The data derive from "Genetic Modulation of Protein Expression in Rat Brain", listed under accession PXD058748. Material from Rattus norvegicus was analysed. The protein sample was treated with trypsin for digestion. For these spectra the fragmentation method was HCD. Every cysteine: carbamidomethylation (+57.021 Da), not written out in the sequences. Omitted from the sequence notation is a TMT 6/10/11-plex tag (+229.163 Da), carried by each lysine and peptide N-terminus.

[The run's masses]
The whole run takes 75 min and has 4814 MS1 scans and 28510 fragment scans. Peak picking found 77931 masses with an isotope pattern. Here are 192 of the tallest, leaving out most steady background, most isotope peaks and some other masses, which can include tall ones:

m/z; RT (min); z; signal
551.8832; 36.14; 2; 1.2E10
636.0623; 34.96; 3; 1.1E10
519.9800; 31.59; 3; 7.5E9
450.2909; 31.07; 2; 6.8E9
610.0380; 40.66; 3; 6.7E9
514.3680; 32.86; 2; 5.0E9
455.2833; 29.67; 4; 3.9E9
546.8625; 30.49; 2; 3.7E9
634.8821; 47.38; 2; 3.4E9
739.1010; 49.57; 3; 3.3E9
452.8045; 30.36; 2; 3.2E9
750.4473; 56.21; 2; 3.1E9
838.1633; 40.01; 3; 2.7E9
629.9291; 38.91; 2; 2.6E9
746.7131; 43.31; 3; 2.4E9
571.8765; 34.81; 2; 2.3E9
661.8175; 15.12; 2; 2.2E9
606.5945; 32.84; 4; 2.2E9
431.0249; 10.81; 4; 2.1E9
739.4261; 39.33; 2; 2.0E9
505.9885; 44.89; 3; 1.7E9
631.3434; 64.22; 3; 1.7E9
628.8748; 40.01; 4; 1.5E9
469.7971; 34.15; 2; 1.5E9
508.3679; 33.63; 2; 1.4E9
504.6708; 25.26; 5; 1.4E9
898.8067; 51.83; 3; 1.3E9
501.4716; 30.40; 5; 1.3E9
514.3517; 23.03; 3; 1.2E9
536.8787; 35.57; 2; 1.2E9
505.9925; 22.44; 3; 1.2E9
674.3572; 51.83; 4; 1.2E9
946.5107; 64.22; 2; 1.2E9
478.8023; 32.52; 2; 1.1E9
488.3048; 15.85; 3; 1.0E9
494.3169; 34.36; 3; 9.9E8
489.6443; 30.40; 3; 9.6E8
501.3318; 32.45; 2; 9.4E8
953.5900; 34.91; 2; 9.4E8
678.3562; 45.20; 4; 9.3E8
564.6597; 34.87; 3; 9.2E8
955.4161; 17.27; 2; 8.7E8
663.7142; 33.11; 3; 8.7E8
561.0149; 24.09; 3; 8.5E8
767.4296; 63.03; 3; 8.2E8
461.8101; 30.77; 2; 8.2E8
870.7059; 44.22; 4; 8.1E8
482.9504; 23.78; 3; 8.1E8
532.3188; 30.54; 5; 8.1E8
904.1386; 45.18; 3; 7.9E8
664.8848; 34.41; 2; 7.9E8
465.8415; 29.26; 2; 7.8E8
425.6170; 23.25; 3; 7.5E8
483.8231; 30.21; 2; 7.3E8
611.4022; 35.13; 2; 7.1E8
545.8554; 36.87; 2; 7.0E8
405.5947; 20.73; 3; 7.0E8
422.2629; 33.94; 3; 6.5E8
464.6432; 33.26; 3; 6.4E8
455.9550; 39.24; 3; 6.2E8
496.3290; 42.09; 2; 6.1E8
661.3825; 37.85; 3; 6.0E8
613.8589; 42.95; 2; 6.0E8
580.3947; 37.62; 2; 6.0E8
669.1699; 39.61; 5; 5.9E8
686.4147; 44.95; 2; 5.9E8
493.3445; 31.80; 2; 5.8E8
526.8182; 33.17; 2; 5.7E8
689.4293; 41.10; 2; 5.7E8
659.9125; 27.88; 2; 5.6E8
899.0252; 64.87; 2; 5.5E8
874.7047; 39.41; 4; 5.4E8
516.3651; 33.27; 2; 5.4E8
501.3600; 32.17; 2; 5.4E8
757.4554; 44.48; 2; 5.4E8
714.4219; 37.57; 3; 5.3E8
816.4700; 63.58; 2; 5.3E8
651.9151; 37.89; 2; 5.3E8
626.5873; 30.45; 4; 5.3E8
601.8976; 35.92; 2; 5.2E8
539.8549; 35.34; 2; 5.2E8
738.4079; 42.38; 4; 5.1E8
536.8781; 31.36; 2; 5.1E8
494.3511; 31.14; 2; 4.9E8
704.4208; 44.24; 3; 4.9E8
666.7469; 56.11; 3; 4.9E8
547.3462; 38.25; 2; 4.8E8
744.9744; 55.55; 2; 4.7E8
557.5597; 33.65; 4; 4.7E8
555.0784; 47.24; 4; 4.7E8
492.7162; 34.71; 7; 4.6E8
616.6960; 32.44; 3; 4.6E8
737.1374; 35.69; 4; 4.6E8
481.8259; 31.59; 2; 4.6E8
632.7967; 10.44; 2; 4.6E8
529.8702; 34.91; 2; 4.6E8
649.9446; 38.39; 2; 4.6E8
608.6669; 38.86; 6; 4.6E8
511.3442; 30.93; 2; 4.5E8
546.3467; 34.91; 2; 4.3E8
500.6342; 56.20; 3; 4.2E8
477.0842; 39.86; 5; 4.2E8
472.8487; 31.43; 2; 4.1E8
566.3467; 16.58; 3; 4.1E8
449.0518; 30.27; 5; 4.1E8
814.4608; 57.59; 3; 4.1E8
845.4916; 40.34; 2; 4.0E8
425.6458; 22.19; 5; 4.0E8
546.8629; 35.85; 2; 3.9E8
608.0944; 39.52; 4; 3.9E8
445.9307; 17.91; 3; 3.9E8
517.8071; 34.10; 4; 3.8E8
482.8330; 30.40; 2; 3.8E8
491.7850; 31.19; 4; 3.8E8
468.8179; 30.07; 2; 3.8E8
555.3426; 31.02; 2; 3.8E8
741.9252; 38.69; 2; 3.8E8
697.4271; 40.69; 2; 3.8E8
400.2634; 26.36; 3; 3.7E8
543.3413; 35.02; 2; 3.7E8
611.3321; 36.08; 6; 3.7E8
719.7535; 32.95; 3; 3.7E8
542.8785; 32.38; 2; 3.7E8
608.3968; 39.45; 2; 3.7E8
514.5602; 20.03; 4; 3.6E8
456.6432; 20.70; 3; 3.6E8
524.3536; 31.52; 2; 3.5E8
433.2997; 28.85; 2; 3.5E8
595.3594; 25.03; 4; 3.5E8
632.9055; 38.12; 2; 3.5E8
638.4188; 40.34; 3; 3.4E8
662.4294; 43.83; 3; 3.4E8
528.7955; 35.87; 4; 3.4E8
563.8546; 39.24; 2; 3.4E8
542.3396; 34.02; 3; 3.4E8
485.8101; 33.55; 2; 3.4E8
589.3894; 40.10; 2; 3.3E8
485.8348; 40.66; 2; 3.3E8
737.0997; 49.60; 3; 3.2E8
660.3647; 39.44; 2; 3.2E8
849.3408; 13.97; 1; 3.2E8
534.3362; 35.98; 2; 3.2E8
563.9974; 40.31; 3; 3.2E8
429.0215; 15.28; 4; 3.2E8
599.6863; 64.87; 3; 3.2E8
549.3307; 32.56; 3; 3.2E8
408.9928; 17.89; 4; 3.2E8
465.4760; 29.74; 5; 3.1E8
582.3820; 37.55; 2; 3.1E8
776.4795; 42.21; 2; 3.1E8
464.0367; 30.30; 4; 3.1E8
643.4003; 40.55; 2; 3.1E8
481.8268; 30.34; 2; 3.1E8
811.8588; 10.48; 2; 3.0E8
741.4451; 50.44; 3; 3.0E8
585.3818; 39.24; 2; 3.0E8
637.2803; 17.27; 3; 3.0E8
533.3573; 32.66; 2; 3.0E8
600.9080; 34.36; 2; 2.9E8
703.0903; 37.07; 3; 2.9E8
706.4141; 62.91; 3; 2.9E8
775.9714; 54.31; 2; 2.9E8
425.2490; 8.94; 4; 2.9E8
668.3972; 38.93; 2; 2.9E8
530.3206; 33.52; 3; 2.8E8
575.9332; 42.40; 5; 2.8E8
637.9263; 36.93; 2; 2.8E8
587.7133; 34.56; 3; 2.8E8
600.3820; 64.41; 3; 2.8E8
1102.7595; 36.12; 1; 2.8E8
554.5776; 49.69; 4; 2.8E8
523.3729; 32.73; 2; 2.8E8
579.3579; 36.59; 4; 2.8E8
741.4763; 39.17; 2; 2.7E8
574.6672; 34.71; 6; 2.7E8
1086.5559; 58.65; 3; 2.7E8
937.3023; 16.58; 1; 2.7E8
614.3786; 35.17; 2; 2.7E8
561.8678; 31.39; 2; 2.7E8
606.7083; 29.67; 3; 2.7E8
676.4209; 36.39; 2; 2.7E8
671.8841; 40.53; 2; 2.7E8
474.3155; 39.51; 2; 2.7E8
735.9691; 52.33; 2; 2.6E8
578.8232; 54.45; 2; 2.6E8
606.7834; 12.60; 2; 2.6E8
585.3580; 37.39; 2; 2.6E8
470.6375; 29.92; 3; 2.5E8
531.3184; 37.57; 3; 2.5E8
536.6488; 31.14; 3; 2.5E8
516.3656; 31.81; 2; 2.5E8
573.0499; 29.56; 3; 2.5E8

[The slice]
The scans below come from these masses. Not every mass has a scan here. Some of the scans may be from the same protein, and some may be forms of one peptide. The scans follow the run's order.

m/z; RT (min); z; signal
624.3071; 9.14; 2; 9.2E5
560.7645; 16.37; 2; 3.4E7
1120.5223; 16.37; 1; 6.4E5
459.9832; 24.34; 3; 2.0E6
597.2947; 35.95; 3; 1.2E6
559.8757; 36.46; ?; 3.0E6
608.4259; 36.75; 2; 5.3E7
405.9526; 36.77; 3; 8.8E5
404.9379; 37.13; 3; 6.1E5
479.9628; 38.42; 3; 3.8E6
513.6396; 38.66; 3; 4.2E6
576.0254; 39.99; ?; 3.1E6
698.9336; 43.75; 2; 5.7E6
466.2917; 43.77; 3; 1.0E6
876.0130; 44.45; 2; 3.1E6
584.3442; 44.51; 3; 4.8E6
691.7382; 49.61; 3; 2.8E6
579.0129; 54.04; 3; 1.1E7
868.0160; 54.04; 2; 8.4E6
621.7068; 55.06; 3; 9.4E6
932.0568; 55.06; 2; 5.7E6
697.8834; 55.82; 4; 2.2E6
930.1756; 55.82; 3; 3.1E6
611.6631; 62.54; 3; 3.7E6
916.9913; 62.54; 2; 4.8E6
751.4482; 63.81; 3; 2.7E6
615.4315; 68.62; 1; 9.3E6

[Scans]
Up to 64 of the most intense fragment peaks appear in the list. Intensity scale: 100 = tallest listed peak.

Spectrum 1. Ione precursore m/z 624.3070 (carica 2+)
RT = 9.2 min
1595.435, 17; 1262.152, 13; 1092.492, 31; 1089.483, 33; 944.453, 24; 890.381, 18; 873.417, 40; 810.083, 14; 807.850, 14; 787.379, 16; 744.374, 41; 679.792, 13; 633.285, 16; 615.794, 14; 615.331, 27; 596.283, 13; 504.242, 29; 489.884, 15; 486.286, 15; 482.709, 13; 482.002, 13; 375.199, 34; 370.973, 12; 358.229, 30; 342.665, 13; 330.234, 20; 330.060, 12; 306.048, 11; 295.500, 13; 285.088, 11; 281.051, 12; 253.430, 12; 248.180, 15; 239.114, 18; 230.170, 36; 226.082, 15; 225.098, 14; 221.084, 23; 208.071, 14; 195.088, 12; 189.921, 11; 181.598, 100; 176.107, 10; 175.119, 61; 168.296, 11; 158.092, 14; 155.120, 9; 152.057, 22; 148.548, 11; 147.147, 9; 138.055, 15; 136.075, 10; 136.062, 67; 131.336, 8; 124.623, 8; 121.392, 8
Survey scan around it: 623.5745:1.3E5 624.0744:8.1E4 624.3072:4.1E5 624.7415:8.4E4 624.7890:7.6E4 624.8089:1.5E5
What each peak is: 175.119 [y1 +R], 375.199 [y3 +AE], 504.242 [y4 +E], 633.285 [y5 +E], 890.381 [y7 +QE], 358.229 [b1 +Q], 486.286 [b2 +Q], 615.331 [b3 +E], 744.374 [b4 +E], 873.417 [b5 +E], 944.453 [b6 +A], 158.092 [y1-NH3], 330.234 [a1], 615.794 [parent-NH3(2+)], 230.170 [intact tag]
Assignment: QQEEEAER
Confidence in the match: 0.99
Also possible: none in contention
Protein: Unconventional myosin-VI (Myo6, A0A8I6ACM8)

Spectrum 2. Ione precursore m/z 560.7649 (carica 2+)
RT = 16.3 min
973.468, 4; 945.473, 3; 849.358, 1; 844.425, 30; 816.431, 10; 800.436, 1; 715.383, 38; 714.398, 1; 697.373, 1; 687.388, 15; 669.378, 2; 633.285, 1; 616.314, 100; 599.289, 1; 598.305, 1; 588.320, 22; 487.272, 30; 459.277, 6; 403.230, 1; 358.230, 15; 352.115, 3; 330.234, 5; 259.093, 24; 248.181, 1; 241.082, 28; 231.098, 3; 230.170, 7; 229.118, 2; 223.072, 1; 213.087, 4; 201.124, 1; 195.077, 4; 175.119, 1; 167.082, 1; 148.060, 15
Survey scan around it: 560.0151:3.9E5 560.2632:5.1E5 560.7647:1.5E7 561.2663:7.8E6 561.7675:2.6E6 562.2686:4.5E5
What each peak is: 148.060 [y1 +E], 358.230 [b1 +Q], 487.272 [b2 +E], 616.314 [b3 +E], 715.383 [b4 +V], 844.425 [b5 +E], 973.468 [b6 +E], 259.093 [y2-H2O], 598.305 [b3-H2O], 599.289 [b3-NH3], 697.373 [b4-H2O], 330.234 [a1], 459.277 [a2], 588.320 [a3], 687.388 [a4], 816.431 [a5], 945.473 [a6], 201.124 [int EV-CO], 229.118 [int EV], 230.170 [intact tag]
Assignment: QEEVEEE
Confidence in the match: 0.99
Also possible: none in contention
Protein: Choline transporter-like protein (Slc44a2, A0A8L2QQY0)

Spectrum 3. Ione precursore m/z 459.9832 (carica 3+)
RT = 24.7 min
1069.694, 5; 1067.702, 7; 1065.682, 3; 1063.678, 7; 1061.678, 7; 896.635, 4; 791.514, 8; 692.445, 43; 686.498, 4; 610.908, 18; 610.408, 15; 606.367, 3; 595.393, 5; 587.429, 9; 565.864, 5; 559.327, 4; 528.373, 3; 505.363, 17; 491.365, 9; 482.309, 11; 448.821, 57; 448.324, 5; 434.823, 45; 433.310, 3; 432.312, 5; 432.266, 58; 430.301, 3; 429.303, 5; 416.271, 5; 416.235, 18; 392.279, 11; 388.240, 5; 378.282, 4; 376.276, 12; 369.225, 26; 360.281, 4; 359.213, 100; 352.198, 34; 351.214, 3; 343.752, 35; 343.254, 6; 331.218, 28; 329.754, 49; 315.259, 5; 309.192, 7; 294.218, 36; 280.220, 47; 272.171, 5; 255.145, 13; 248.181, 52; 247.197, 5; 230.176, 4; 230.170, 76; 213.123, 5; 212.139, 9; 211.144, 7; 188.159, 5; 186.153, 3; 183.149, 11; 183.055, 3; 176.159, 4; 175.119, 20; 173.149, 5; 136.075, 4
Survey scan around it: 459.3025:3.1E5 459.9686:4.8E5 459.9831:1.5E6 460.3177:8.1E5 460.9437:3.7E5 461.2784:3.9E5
What each peak is: 175.119 [y1 +R], 272.171 [y2 +P], 369.225 [y3 +P], 482.309 [y4 +I], 595.393 [y5 +I], 692.445 [y6 +P], 791.514 [y7 +V], 587.429 [b1 +K], 294.218 [b1(2+)], 686.498 [b2 +V], 343.752 [b2(2+)], 392.279 [b3(2+) +P], 896.635 [b4 +I], 448.821 [b4(2+)], 505.363 [b5(2+) +I], 255.145 [y2-NH3], 351.214 [y3-H2O], 352.198 [y3-NH3], 230.170 [intact tag]
Assignment: KVPIIPPR
Confidence in the match: 0.99
Also possible: none in contention
Protein: Prolargin (Prelp, Q9EQP5)

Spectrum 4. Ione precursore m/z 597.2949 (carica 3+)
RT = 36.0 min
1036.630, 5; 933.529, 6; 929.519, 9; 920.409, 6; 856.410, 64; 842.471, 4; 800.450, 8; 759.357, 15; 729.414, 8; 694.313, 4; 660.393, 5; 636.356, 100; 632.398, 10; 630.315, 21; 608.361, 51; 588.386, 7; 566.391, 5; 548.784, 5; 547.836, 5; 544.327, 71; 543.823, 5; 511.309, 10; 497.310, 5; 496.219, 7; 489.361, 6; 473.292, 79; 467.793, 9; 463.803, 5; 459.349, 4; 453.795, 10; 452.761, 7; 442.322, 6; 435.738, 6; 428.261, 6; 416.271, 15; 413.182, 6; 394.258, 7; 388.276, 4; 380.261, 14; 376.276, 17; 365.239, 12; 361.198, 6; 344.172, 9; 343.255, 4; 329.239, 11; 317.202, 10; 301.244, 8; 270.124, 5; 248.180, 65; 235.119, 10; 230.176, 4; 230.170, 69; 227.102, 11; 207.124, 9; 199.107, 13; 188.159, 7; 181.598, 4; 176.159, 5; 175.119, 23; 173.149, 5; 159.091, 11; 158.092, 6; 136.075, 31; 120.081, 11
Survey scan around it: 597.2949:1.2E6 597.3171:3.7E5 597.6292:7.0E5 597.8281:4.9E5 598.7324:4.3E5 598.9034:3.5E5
What each peak is: 175.119 [y1 +R], 361.198 [y2 +W], 694.313 [y4 +WM(+15.99)], 920.409 [y6 +PE], 317.202 [b1 +S], 416.271 [b2 +V], 473.292 [b3 +G], 636.356 [b4 +Y], 435.738 [b6(2+) +PH], 548.784 [b8(2+) +PE], 158.092 [y1-NH3], 344.172 [y2-NH3], 630.315 [y4-CH4SO], 759.357 [y5-CH4SO], 856.410 [y6-CH4SO], 388.276 [a2], 608.361 [a4], 413.182 [int PEW], 136.075 [imm. Y], 159.091 [imm. W], 230.170 [intact tag]
Assignment: SVGYPHPEWM(+15.99)WR
Confidence in the match: 0.99
Also possible: none in contention
Protein: Neuroplastin (Nptn, P97546)

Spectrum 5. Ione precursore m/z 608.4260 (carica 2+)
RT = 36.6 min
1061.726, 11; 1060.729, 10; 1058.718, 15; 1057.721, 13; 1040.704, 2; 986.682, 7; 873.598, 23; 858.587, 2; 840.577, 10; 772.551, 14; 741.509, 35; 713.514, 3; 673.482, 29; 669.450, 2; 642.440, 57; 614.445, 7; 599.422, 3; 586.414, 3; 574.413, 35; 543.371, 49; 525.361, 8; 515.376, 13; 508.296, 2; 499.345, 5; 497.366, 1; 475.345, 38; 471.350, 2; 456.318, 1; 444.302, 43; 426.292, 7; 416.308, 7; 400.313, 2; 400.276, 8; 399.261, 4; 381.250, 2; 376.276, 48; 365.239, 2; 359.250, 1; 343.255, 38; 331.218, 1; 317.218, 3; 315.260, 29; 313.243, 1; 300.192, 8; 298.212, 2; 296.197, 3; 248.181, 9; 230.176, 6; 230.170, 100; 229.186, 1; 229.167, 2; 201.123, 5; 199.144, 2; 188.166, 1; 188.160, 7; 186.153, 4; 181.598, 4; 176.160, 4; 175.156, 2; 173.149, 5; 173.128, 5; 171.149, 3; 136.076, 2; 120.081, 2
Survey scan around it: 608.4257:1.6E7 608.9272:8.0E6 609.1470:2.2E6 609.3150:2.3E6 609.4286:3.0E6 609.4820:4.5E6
What each peak is: 376.276 [y1 +K], 475.345 [y2 +V], 574.413 [y3 +V], 673.482 [y4 +V], 772.551 [y5 +V], 873.598 [y6 +T], 343.255 [b1 +L], 444.302 [b2 +T], 543.371 [b3 +V], 642.440 [b4 +V], 741.509 [b5 +V], 840.577 [b6 +V], 359.250 [y1-NH3], 426.292 [b2-H2O], 525.361 [b3-H2O], 315.260 [a1], 416.308 [a2], 515.376 [a3], 614.445 [a4], 713.514 [a5], 599.422 [parent-H2O(2+)], 171.149 [int VV-CO], 173.128 [int TV-CO], 199.144 [int VV], 201.123 [int TV], 298.212 [int VVV], 300.192 [int TVV], 399.261 [int TVVV], 230.170 [intact tag]
Assignment: LTVVVVK
Confidence in the match: 0.99
Also possible: none in contention
Protein: Synaptotagmin-12 (Syt12, P97610)

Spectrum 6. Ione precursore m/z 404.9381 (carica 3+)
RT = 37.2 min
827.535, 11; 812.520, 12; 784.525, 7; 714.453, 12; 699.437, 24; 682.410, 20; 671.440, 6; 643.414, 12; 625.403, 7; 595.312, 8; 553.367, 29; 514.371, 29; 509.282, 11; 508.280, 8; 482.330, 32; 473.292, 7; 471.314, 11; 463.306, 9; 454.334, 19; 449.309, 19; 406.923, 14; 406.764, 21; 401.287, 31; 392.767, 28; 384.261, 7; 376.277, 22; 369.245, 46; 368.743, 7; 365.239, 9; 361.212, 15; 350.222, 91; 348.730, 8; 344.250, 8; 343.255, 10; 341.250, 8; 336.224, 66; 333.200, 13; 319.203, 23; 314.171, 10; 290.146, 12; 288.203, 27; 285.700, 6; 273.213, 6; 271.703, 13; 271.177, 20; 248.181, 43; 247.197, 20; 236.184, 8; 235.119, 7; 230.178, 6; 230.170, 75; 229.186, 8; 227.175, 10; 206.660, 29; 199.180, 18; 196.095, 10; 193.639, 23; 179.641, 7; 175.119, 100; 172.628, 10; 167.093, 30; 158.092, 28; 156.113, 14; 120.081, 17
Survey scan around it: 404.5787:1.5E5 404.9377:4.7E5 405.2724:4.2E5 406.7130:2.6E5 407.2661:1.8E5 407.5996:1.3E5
What each peak is: 175.119 [y1 +R], 288.203 [y2 +L], 401.287 [y3 +L], 514.371 [y4 +L], 643.414 [y5 +E], 714.453 [y6 +A], 827.535 [y7 +L], 193.639 [b1(2+) +R], 285.700 [b3(2+) +LA], 699.437 [b4 +E], 350.222 [b4(2+)], 812.520 [b5 +L], 406.764 [b5(2+)], 463.306 [b6(2+) +L], 158.092 [y1-NH3], 271.177 [y2-NH3], 384.261 [y3-NH3], 625.403 [y5-H2O], 482.330 [b2-NH3], 553.367 [b3-NH3], 682.410 [b4-NH3], 671.440 [a4], 784.525 [a5], 199.180 [int LL-CO], 227.175 [int LL], 314.171 [int LAE], 230.170 [intact tag]
Assignment: RLAELLLR
Confidence in the match: 0.99
Also possible: none in contention
Protein: Kinase D-interacting substrate of 220 kDa (Kidins220, Q9EQG6)

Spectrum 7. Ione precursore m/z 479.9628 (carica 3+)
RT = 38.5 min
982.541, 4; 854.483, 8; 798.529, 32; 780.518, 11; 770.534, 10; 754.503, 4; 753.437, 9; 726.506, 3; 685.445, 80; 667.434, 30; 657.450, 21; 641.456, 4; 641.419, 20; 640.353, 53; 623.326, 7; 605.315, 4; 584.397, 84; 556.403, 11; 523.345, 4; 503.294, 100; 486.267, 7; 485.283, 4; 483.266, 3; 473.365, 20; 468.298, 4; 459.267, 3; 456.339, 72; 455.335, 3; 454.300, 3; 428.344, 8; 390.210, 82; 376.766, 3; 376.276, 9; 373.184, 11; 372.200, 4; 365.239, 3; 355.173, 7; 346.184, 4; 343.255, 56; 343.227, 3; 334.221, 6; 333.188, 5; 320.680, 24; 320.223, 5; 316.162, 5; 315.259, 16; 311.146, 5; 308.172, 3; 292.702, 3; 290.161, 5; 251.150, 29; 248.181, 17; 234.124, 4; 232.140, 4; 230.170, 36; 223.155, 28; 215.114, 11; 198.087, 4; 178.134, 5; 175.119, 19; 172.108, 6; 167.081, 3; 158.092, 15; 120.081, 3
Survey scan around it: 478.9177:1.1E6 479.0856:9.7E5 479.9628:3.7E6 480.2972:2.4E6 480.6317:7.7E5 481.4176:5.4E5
What each peak is: 175.119 [y1 +R], 232.140 [y2 +G], 333.188 [y3 +T], 390.210 [y4 +G], 503.294 [y5 +L], 640.353 [y6 +H], 320.680 [y6(2+)], 753.437 [y7 +L], 854.483 [y8 +T], 982.541 [y9 +Q], 343.255 [b1 +L], 456.339 [b2 +L], 584.397 [b3 +Q], 685.445 [b4 +T], 798.529 [b5 +L], 468.298 [b6(2+) +H], 158.092 [y1-NH3], 215.114 [y2-NH3], 316.162 [y3-NH3], 372.200 [y4-H2O], 373.184 [y4-NH3], 485.283 [y5-H2O], 486.267 [y5-NH3], 623.326 [y6-NH3], 483.266 [y9-NH3(2+)], 667.434 [b4-H2O], 780.518 [b5-H2O], 315.259 [a1], 428.344 [a2], 556.403 [a3], 657.450 [a4], 770.534 [a5], 223.155 [int LH-CO], 251.150 [int LH], 308.172 [int HLG], 230.170 [intact tag]
Assignment: LLQTLHLGTGR
Confidence in the match: 0.99
Also possible: none in contention
Protein: Teneurin transmembrane protein 1 (Tenm1, A0ABK0LR19)

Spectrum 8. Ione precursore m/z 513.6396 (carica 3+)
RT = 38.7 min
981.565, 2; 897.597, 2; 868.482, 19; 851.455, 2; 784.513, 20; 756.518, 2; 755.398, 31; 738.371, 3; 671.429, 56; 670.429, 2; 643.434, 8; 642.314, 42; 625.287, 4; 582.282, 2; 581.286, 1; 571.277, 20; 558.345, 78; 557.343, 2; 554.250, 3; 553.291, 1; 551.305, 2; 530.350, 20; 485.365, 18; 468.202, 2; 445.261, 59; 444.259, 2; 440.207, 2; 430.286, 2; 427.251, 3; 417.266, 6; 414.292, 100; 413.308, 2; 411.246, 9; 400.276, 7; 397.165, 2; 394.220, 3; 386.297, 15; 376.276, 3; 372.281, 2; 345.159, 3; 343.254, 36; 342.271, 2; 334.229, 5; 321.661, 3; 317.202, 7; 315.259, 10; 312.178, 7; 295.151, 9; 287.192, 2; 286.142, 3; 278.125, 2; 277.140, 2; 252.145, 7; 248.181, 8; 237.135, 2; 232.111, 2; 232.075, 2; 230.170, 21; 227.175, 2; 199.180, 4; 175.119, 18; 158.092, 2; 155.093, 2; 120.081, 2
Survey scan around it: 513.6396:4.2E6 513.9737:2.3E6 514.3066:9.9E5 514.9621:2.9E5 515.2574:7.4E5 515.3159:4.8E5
What each peak is: 175.119 [y1 +R], 312.178 [y2 +H], 411.246 [y3 +V], 571.277 [y4 +C], 286.142 [y4(2+)], 642.314 [y5 +A], 321.661 [y5(2+)], 755.398 [y6 +L], 868.482 [y7 +L], 981.565 [y8 +L], 317.202 [b1 +S], 445.261 [b2 +Q], 558.345 [b3 +L], 671.429 [b4 +L], 784.513 [b5 +L], 897.597 [b6 +L], 158.092 [y1-NH3], 295.151 [y2-NH3], 394.220 [y3-NH3], 554.250 [y4-NH3], 625.287 [y5-NH3], 738.371 [y6-NH3], 851.455 [y7-NH3], 427.251 [b2-H2O], 417.266 [a2], 530.350 [a3], 643.434 [a4], 756.518 [a5], 199.180 [int LL-CO], 227.175 [int LL], 232.075 [int AC], 237.135 [int VH], 345.159 [int LAC], 397.165 [int CVH], 468.202 [int ACVH], 230.170 [intact tag]
Assignment: SQLLLLACVHR
Confidence in the match: 0.99
Also possible: none in contention
Protein: Endoplasmic reticulum aminopeptidase 1 (Erap1, Q9JJ22)

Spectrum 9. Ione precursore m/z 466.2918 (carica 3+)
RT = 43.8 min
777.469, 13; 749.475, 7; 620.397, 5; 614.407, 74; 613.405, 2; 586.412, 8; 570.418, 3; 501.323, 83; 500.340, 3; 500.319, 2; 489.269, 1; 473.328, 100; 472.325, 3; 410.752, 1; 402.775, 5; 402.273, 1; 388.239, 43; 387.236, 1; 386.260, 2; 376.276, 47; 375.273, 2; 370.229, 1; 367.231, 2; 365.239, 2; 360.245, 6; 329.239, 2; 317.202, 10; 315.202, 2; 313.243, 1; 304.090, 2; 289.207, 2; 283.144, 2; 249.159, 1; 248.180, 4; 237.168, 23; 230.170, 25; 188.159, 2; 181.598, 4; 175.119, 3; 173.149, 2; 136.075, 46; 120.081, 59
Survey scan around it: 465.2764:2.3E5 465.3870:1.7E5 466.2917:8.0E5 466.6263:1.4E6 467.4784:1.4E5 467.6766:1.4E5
What each peak is: 376.276 [y1 +K], 473.328 [y2 +P], 237.168 [y2(2+)], 620.397 [y3 +F], 317.202 [b1 +S], 388.239 [b2 +A], 501.323 [b3 +I], 614.407 [b4 +L], 777.469 [b5 +Y], 370.229 [b2-H2O], 289.207 [a1], 360.245 [a2], 586.412 [a4], 749.475 [a5], 120.081 [imm. F], 136.075 [imm. Y], 230.170 [intact tag]
Assignment: SAILYFPK
Confidence in the match: 0.99
Also possible: none in contention
Protein: Alpha-1-antiproteinase (Serpina1, P17475)

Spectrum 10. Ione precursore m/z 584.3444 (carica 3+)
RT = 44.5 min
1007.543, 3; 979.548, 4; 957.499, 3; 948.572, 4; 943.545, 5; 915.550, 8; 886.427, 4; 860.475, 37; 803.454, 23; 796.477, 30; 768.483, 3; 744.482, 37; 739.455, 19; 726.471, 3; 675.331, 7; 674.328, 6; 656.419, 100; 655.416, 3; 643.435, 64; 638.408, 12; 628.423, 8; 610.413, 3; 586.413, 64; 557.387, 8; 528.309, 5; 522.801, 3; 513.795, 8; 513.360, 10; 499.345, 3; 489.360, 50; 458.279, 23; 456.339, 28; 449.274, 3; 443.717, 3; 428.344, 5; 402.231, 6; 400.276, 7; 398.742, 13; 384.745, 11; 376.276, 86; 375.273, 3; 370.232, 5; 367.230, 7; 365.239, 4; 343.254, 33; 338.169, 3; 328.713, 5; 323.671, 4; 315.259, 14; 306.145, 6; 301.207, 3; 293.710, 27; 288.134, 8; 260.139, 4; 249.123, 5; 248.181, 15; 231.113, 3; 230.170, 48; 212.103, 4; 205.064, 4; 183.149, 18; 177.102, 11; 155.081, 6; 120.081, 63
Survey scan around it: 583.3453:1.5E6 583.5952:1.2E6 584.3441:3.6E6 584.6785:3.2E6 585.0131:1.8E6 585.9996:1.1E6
What each peak is: 376.276 [y1 +K], 489.360 [y2 +L], 586.413 [y3 +P], 293.710 [y3(2+)], 643.435 [y4 +G], 744.482 [y5 +T], 948.572 [y7 +GF], 343.254 [b1 +I], 456.339 [b2 +I], 656.419 [b4 +EA], 803.454 [b5 +M(+15.99)], 860.475 [b6 +G], 1007.543 [b7 +F], 726.471 [y5-H2O], 638.408 [b4-H2O], 739.455 [b5-CH4SO], 796.477 [b6-CH4SO], 943.545 [b7-CH4SO], 315.259 [a1], 428.344 [a2], 557.387 [a3], 628.423 [a4], 979.548 [a7], 155.081 [int GP], 205.064 [int M(+15.99)G], 231.113 [int FT-H2O], 249.123 [int FT], 288.134 [int GFT-H2O], 306.145 [int GFT], 120.081 [imm. F], 230.170 [intact tag]
Assignment: IIEAM(+15.99)GFTGPLK
Confidence in the match: 0.99
Also possible: none in contention
Protein: RCG37273, isoform CRA_a (Uqcc1, M0RAB6)

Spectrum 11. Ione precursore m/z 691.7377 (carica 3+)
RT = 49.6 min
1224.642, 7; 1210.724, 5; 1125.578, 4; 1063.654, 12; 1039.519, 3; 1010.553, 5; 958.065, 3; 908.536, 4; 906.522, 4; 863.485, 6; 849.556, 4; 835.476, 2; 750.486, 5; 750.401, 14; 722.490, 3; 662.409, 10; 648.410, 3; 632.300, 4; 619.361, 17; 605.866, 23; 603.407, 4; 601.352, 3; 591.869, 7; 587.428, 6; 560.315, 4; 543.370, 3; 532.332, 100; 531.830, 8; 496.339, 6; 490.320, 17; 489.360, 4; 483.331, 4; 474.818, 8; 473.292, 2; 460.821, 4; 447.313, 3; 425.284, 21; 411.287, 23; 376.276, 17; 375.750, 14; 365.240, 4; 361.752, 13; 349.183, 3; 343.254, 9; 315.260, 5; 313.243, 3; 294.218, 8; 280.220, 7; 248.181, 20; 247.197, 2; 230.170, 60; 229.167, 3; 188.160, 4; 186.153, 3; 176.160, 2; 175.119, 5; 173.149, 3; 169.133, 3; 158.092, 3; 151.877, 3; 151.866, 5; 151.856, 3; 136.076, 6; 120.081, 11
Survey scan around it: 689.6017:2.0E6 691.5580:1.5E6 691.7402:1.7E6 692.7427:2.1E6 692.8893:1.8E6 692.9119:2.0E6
What each peak is: 376.276 [y1 +K], 490.320 [y2 +N], 619.361 [y3 +E], 750.401 [y4 +M], 863.485 [y5 +L], 1010.553 [y6 +F], 1125.578 [y7 +D], 1224.642 [y8 +V], 587.428 [b1 +K], 294.218 [b1(2+)], 750.486 [b2 +Y], 375.750 [b2(2+)], 849.556 [b3 +V], 425.284 [b3(2+)], 474.818 [b4(2+) +V], 1063.654 [b5 +D], 532.332 [b5(2+)], 1210.724 [b6 +F], 605.866 [b6(2+)], 662.409 [b7(2+) +L], 473.292 [y2-NH3], 601.352 [y3-H2O], 722.490 [a2], 120.081 [imm. F], 136.076 [imm. Y], 230.170 [intact tag]
Assignment: KYVVDFLMENK
Confidence in the match: 0.99
Also possible: none in contention
Protein: Translation initiation factor eIF2B subunit gamma (Eif2b3, P70541)

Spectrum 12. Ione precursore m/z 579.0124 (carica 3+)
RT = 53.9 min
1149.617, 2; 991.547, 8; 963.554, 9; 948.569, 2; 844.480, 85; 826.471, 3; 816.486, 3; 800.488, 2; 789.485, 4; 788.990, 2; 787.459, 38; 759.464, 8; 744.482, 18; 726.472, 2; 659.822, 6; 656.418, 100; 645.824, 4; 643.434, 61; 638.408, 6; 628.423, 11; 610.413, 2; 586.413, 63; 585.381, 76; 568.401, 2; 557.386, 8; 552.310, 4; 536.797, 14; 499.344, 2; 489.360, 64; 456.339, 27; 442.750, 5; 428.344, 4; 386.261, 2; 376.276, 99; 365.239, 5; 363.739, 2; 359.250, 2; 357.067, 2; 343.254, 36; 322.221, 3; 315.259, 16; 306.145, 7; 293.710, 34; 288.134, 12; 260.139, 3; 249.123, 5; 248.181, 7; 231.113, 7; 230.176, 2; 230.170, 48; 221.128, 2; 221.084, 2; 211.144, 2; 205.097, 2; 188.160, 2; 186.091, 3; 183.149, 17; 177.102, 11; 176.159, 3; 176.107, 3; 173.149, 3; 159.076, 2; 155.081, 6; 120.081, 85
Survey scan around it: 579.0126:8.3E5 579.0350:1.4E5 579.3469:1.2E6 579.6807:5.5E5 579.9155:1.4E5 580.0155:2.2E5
Compared with scan 10, this peptide measures about 16.00 Da lighter. Recurring here: that scan's b4, y1, y2, y3, y3(2+), y4, y5 and y7. Moved by the same mass: scan 10's b5 to 787.459, b6 to 844.480, b7 to 991.547.
What each peak is: 376.276 [y1 +K], 489.360 [y2 +L], 586.413 [y3 +P], 293.710 [y3(2+)], 643.434 [y4 +G], 322.221 [y4(2+)], 744.482 [y5 +T], 948.569 [y7 +GF], 343.254 [b1 +I], 456.339 [b2 +I], 585.381 [b3 +E], 656.418 [b4 +A], 787.459 [b5 +M], 844.480 [b6 +G], 991.547 [b7 +F], 1149.617 [b9 +TG], 359.250 [y1-NH3], 568.401 [y3-H2O], 726.472 [y5-H2O], 363.739 [y5-H2O(2+)], 638.408 [b4-H2O], 826.471 [b6-H2O], 315.259 [a1], 428.344 [a2], 557.386 [a3], 628.423 [a4], 759.464 [a5], 816.486 [a6], 963.554 [a7], 155.081 [int GP], 159.076 [int TG], 177.102 [int GF-CO], 183.149 [int PL-CO], 205.097 [int GF], 211.144 [int PL], 221.128 [int FT-CO], 231.113 [int FT-H2O], 249.123 [int FT], 288.134 [int GFT-H2O], 306.145 [int GFT], 120.081 [imm. F], 230.170 [intact tag]
Assignment: IIEAMGFTGPLK
Confidence in the match: 0.99
Also possible: none in contention
Protein: RCG37273, isoform CRA_a (Uqcc1, M0RAB6)

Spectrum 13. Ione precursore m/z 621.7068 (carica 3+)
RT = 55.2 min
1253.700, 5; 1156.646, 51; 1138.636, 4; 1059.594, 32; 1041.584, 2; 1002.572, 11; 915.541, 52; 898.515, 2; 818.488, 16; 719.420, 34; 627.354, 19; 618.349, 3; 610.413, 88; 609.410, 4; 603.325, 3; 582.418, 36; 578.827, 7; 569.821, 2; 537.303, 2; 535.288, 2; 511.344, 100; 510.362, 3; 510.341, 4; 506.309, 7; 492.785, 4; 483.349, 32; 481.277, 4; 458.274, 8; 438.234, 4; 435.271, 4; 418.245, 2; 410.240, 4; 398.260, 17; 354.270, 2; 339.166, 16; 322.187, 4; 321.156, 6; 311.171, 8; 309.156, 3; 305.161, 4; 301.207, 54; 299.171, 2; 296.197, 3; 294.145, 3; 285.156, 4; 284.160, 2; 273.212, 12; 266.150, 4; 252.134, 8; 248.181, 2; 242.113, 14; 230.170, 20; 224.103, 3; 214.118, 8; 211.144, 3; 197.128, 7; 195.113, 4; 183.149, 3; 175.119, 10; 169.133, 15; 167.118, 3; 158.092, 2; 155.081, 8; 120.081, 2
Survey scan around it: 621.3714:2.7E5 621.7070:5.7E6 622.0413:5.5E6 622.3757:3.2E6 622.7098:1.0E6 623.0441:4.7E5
What each peak is: 175.119 [y1 +R], 322.187 [y2 +F], 435.271 [y3 +L], 506.309 [y4 +A], 719.420 [y6 +VN], 818.488 [y7 +V], 915.541 [y8 +P], 458.274 [y8(2+)], 1002.572 [y9 +S], 1059.594 [y10 +G], 1156.646 [y11 +P], 578.827 [y11(2+)], 1253.700 [y12 +P], 627.354 [y12(2+)], 301.207 [b1 +A], 398.260 [b2 +P], 511.344 [b3 +L], 610.413 [b4 +V], 158.092 [y1-NH3], 305.161 [y2-NH3], 418.245 [y3-NH3], 603.325 [y5-NH3], 898.515 [y8-NH3], 492.785 [y9-H2O(2+)], 1041.584 [y10-H2O], 1138.636 [y11-H2O], 569.821 [y11-H2O(2+)], 618.349 [y12-H2O(2+)], 273.212 [a1], 483.349 [a3], 582.418 [a4], 155.081 [int PG], 167.118 [int PP-CO], 169.133 [int VP-CO], 183.149 [int PL-CO], 195.113 [int PP], 197.128 [int VP], 211.144 [int PL], 214.118 [int VN], 224.103 [int PGS-H2O], 242.113 [int PGS], 252.134 [int PPG], 266.150 [int SPV-H2O], 284.160 [int SPV], 285.156 [int VNA], 296.197 [int PVV], 299.171 [int NAL], 339.166 [int PPGS], 410.240 [int PVVN], 438.234 [int PGSPV], 481.277 [int PVVNA], 535.288 [int PPGSPV], 537.303 [int PGSPVV], 120.081 [imm. F], 230.170 [intact tag]
Assignment: APLVPPGSPVVNALFR
Confidence in the match: 0.99
Also possible: none in contention
Protein: Inositol-3-phosphate synthase 1 (Isyna1, Q6AYK3)

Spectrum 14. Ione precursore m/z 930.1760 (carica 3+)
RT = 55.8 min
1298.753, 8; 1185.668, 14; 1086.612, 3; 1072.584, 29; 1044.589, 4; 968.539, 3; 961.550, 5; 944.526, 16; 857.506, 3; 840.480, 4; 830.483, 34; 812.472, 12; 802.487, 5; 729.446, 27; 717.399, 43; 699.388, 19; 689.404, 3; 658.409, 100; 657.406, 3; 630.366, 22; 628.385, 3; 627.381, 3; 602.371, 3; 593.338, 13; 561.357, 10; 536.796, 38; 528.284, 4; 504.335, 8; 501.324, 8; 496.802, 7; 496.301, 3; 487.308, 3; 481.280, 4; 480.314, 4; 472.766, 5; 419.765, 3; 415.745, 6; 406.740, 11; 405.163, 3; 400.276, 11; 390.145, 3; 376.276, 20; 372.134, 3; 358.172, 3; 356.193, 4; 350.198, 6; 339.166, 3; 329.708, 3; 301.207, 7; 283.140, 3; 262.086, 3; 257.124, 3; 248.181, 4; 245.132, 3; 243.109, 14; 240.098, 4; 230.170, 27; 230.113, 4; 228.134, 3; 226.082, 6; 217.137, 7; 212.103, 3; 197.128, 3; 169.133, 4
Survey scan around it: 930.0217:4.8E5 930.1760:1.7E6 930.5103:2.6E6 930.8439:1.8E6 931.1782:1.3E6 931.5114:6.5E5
What each peak is: 376.276 [y1 +K], 504.335 [y2 +Q], 561.357 [y3 +G], 658.409 [y4 +P], 329.708 [y4(2+)], 729.446 [y5 +A], 857.506 [y6 +Q], 1086.612 [y8 +TQ], 301.207 [b1 +A], 400.276 [b2 +V], 501.324 [b3 +T], 630.366 [b4 +E], 717.399 [b5 +S], 830.483 [b6 +I], 944.526 [b7 +N], 1072.584 [b8 +Q], 1185.668 [b9 +L], 1298.753 [b10 +I], 487.308 [y2-NH3], 840.480 [y6-NH3], 968.539 [y7-NH3], 699.388 [b5-H2O], 812.472 [b6-H2O], 602.371 [a4], 689.404 [a5], 802.487 [a6], 1044.589 [a8], 212.103 [int TQ-H2O], 217.137 [int IM-CO], 228.134 [int IN], 230.113 [int TQ], 243.109 [int NQ], 245.132 [int IM], 257.124 [int QQ], 262.086 [int CT], 283.140 [int PGQ], 356.193 [int INQ], 358.172 [int TQQ], 372.134 [int CTQ-H2O], 390.145 [int CTQ], 405.163 [int MLC], 230.170 [intact tag]
Assignment: AVTESINQLIMLCTQQAPGQK
Confidence in the match: 0.99
Also possible: none in contention
Protein: Talin 2 (Tln2, D3ZA84)

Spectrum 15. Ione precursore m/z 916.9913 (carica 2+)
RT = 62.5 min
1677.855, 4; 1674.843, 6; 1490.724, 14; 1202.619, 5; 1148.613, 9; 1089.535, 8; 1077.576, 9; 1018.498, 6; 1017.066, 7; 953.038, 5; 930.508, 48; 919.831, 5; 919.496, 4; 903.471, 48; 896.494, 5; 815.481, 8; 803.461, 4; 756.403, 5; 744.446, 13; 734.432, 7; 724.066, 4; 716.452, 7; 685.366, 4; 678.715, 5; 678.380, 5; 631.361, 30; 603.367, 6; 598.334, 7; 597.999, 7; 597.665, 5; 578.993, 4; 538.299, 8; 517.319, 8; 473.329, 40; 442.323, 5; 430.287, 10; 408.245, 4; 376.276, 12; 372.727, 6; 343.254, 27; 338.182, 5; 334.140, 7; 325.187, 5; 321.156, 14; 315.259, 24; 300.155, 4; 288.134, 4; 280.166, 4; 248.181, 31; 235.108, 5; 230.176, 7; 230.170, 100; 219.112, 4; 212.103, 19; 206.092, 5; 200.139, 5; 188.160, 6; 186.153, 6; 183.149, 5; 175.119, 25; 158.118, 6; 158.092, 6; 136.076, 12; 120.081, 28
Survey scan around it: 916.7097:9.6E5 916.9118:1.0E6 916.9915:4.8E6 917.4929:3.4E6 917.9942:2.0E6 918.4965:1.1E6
What each peak is: 175.119 [y1 +R], 338.182 [y2 +Y], 538.299 [y4 +SL], 685.366 [y5 +F], 756.403 [y6 +A], 903.471 [y7 +F], 1018.498 [y8 +D], 1089.535 [y9 +A], 1202.619 [y10 +L], 1490.724 [y13 +SSN], 343.254 [b1 +I], 430.287 [b2 +S], 517.319 [b3 +S], 631.361 [b4 +N], 744.446 [b5 +L], 815.481 [b6 +A], 930.508 [b7 +D], 1077.576 [b8 +F], 1148.613 [b9 +A], 158.092 [y1-NH3], 321.156 [y2-NH3], 315.259 [a1], 603.367 [a4], 716.452 [a5], 219.112 [int FA], 235.108 [int FS], 300.155 [int LAD], 334.140 [int ADF], 120.081 [imm. F], 136.076 [imm. Y], 230.170 [intact tag]
Assignment: ISSNLADFAFSLYR
Confidence in the match: 0.99
Also possible: none in contention
Protein: Alpha-1-antiproteinase (Serpina1, P17475)

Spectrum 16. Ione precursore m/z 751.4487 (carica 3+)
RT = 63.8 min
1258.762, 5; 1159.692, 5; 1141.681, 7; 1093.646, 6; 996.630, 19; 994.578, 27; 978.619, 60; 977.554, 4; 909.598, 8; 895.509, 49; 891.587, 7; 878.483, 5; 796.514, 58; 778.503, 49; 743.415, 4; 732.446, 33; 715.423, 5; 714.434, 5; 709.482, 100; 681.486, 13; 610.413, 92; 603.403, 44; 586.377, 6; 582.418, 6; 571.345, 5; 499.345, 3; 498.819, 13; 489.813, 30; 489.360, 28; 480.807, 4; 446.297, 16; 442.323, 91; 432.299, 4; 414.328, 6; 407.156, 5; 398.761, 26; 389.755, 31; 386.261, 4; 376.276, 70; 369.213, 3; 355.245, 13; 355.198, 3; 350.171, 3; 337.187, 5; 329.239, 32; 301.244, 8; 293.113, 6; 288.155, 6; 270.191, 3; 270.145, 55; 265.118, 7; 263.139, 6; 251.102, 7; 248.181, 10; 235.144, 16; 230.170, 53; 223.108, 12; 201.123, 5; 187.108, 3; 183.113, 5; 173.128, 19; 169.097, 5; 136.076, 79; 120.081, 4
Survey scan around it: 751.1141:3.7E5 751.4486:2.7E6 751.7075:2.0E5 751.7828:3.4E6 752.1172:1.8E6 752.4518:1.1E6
What each peak is: 376.276 [y1 +K], 489.360 [y2 +L], 603.403 [y3 +N], 732.446 [y4 +E], 895.509 [y5 +Y], 994.578 [y6 +V], 1093.646 [y7 +V], 329.239 [b1 +V], 442.323 [b2 +I], 610.413 [b4 +PA], 709.482 [b5 +V], 796.514 [b6 +S], 909.598 [b7 +I], 996.630 [b8 +S], 1159.692 [b9 +Y], 1258.762 [b10 +V], 586.377 [y3-NH3], 714.434 [y4-H2O], 715.423 [y4-NH3], 878.483 [y5-NH3], 977.554 [y6-NH3], 778.503 [b6-H2O], 891.587 [b7-H2O], 978.619 [b8-H2O], 1141.681 [b9-H2O], 301.244 [a1], 414.328 [a2], 582.418 [a4], 681.486 [a5], 169.097 [int PA], 173.128 [int SI-CO], 183.113 [int SI-H2O], 187.108 [int VS], 201.123 [int SI], 223.108 [int SY-CO], 235.144 [int YV-CO], 251.102 [int SY], 263.139 [int YV], 265.118 [int YE-CO], 270.145 [int SIS-H2O], 288.155 [int SIS], 293.113 [int YE], 350.171 [int SYV], 355.198 [int PAVS], 407.156 [int YEN], 136.076 [imm. Y], 230.170 [intact tag]
Assignment: VIPAVSISYVVYENLK
Confidence in the match: 0.99
Also possible: none in contention
Protein: Solute carrier family 25 member 25 (Slc25a25, A0A8I6AFK8)

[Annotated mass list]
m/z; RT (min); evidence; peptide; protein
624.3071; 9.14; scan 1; QQEEEAER; Myo6
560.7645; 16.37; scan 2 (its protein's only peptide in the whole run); QEEVEEE; Slc44a2 (rests on one peptide)
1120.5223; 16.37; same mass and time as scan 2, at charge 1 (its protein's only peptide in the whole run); QEEVEEE; Slc44a2 (rests on one peptide)
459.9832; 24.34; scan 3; KVPIIPPR; Prelp
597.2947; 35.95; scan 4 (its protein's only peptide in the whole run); SVGYPHPEWM(+15.99)WR; Nptn (rests on one peptide)
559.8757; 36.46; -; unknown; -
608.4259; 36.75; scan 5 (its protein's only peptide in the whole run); LTVVVVK; Syt12 (rests on one peptide)
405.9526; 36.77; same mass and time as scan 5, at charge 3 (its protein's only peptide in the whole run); LTVVVVK; Syt12 (rests on one peptide)
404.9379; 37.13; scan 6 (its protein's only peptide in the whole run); RLAELLLR; Kidins220 (rests on one peptide)
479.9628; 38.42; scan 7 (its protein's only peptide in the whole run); LLQTLHLGTGR; Tenm1 (rests on one peptide)
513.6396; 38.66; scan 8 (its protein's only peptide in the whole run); SQLLLLACVHR; Erap1 (rests on one peptide)
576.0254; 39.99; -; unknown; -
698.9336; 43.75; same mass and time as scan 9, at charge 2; SAILYFPK; Serpina1
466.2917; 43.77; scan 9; SAILYFPK; Serpina1
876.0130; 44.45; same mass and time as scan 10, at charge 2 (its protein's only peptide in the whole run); IIEAM(+15.99)GFTGPLK; Uqcc1 (rests on one peptide)
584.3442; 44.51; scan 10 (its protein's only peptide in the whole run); IIEAM(+15.99)GFTGPLK; Uqcc1 (rests on one peptide)
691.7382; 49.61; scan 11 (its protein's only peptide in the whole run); KYVVDFLMENK; Eif2b3 (rests on one peptide)
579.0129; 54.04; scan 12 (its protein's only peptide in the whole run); IIEAMGFTGPLK; Uqcc1 (rests on one peptide)
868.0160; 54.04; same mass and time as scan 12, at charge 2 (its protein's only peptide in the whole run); IIEAMGFTGPLK; Uqcc1 (rests on one peptide)
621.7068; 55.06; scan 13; APLVPPGSPVVNALFR; Isyna1
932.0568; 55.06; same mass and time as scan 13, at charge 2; APLVPPGSPVVNALFR; Isyna1
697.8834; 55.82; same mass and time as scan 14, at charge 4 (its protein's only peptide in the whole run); AVTESINQLIMLCTQQAPGQK; Tln2 (rests on one peptide)
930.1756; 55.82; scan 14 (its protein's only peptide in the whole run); AVTESINQLIMLCTQQAPGQK; Tln2 (rests on one peptide)
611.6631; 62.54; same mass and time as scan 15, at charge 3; ISSNLADFAFSLYR; Serpina1
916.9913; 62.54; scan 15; ISSNLADFAFSLYR; Serpina1
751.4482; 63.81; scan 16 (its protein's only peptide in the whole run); VIPAVSISYVVYENLK; Slc25a25 (rests on one peptide)
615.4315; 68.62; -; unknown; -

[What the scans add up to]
- Scans 9 and 15: 2 peptides of Alpha-1-antiproteinase (Serpina1, P17475). These scans cover residues 44-57 and 301-308 of its 411 residues.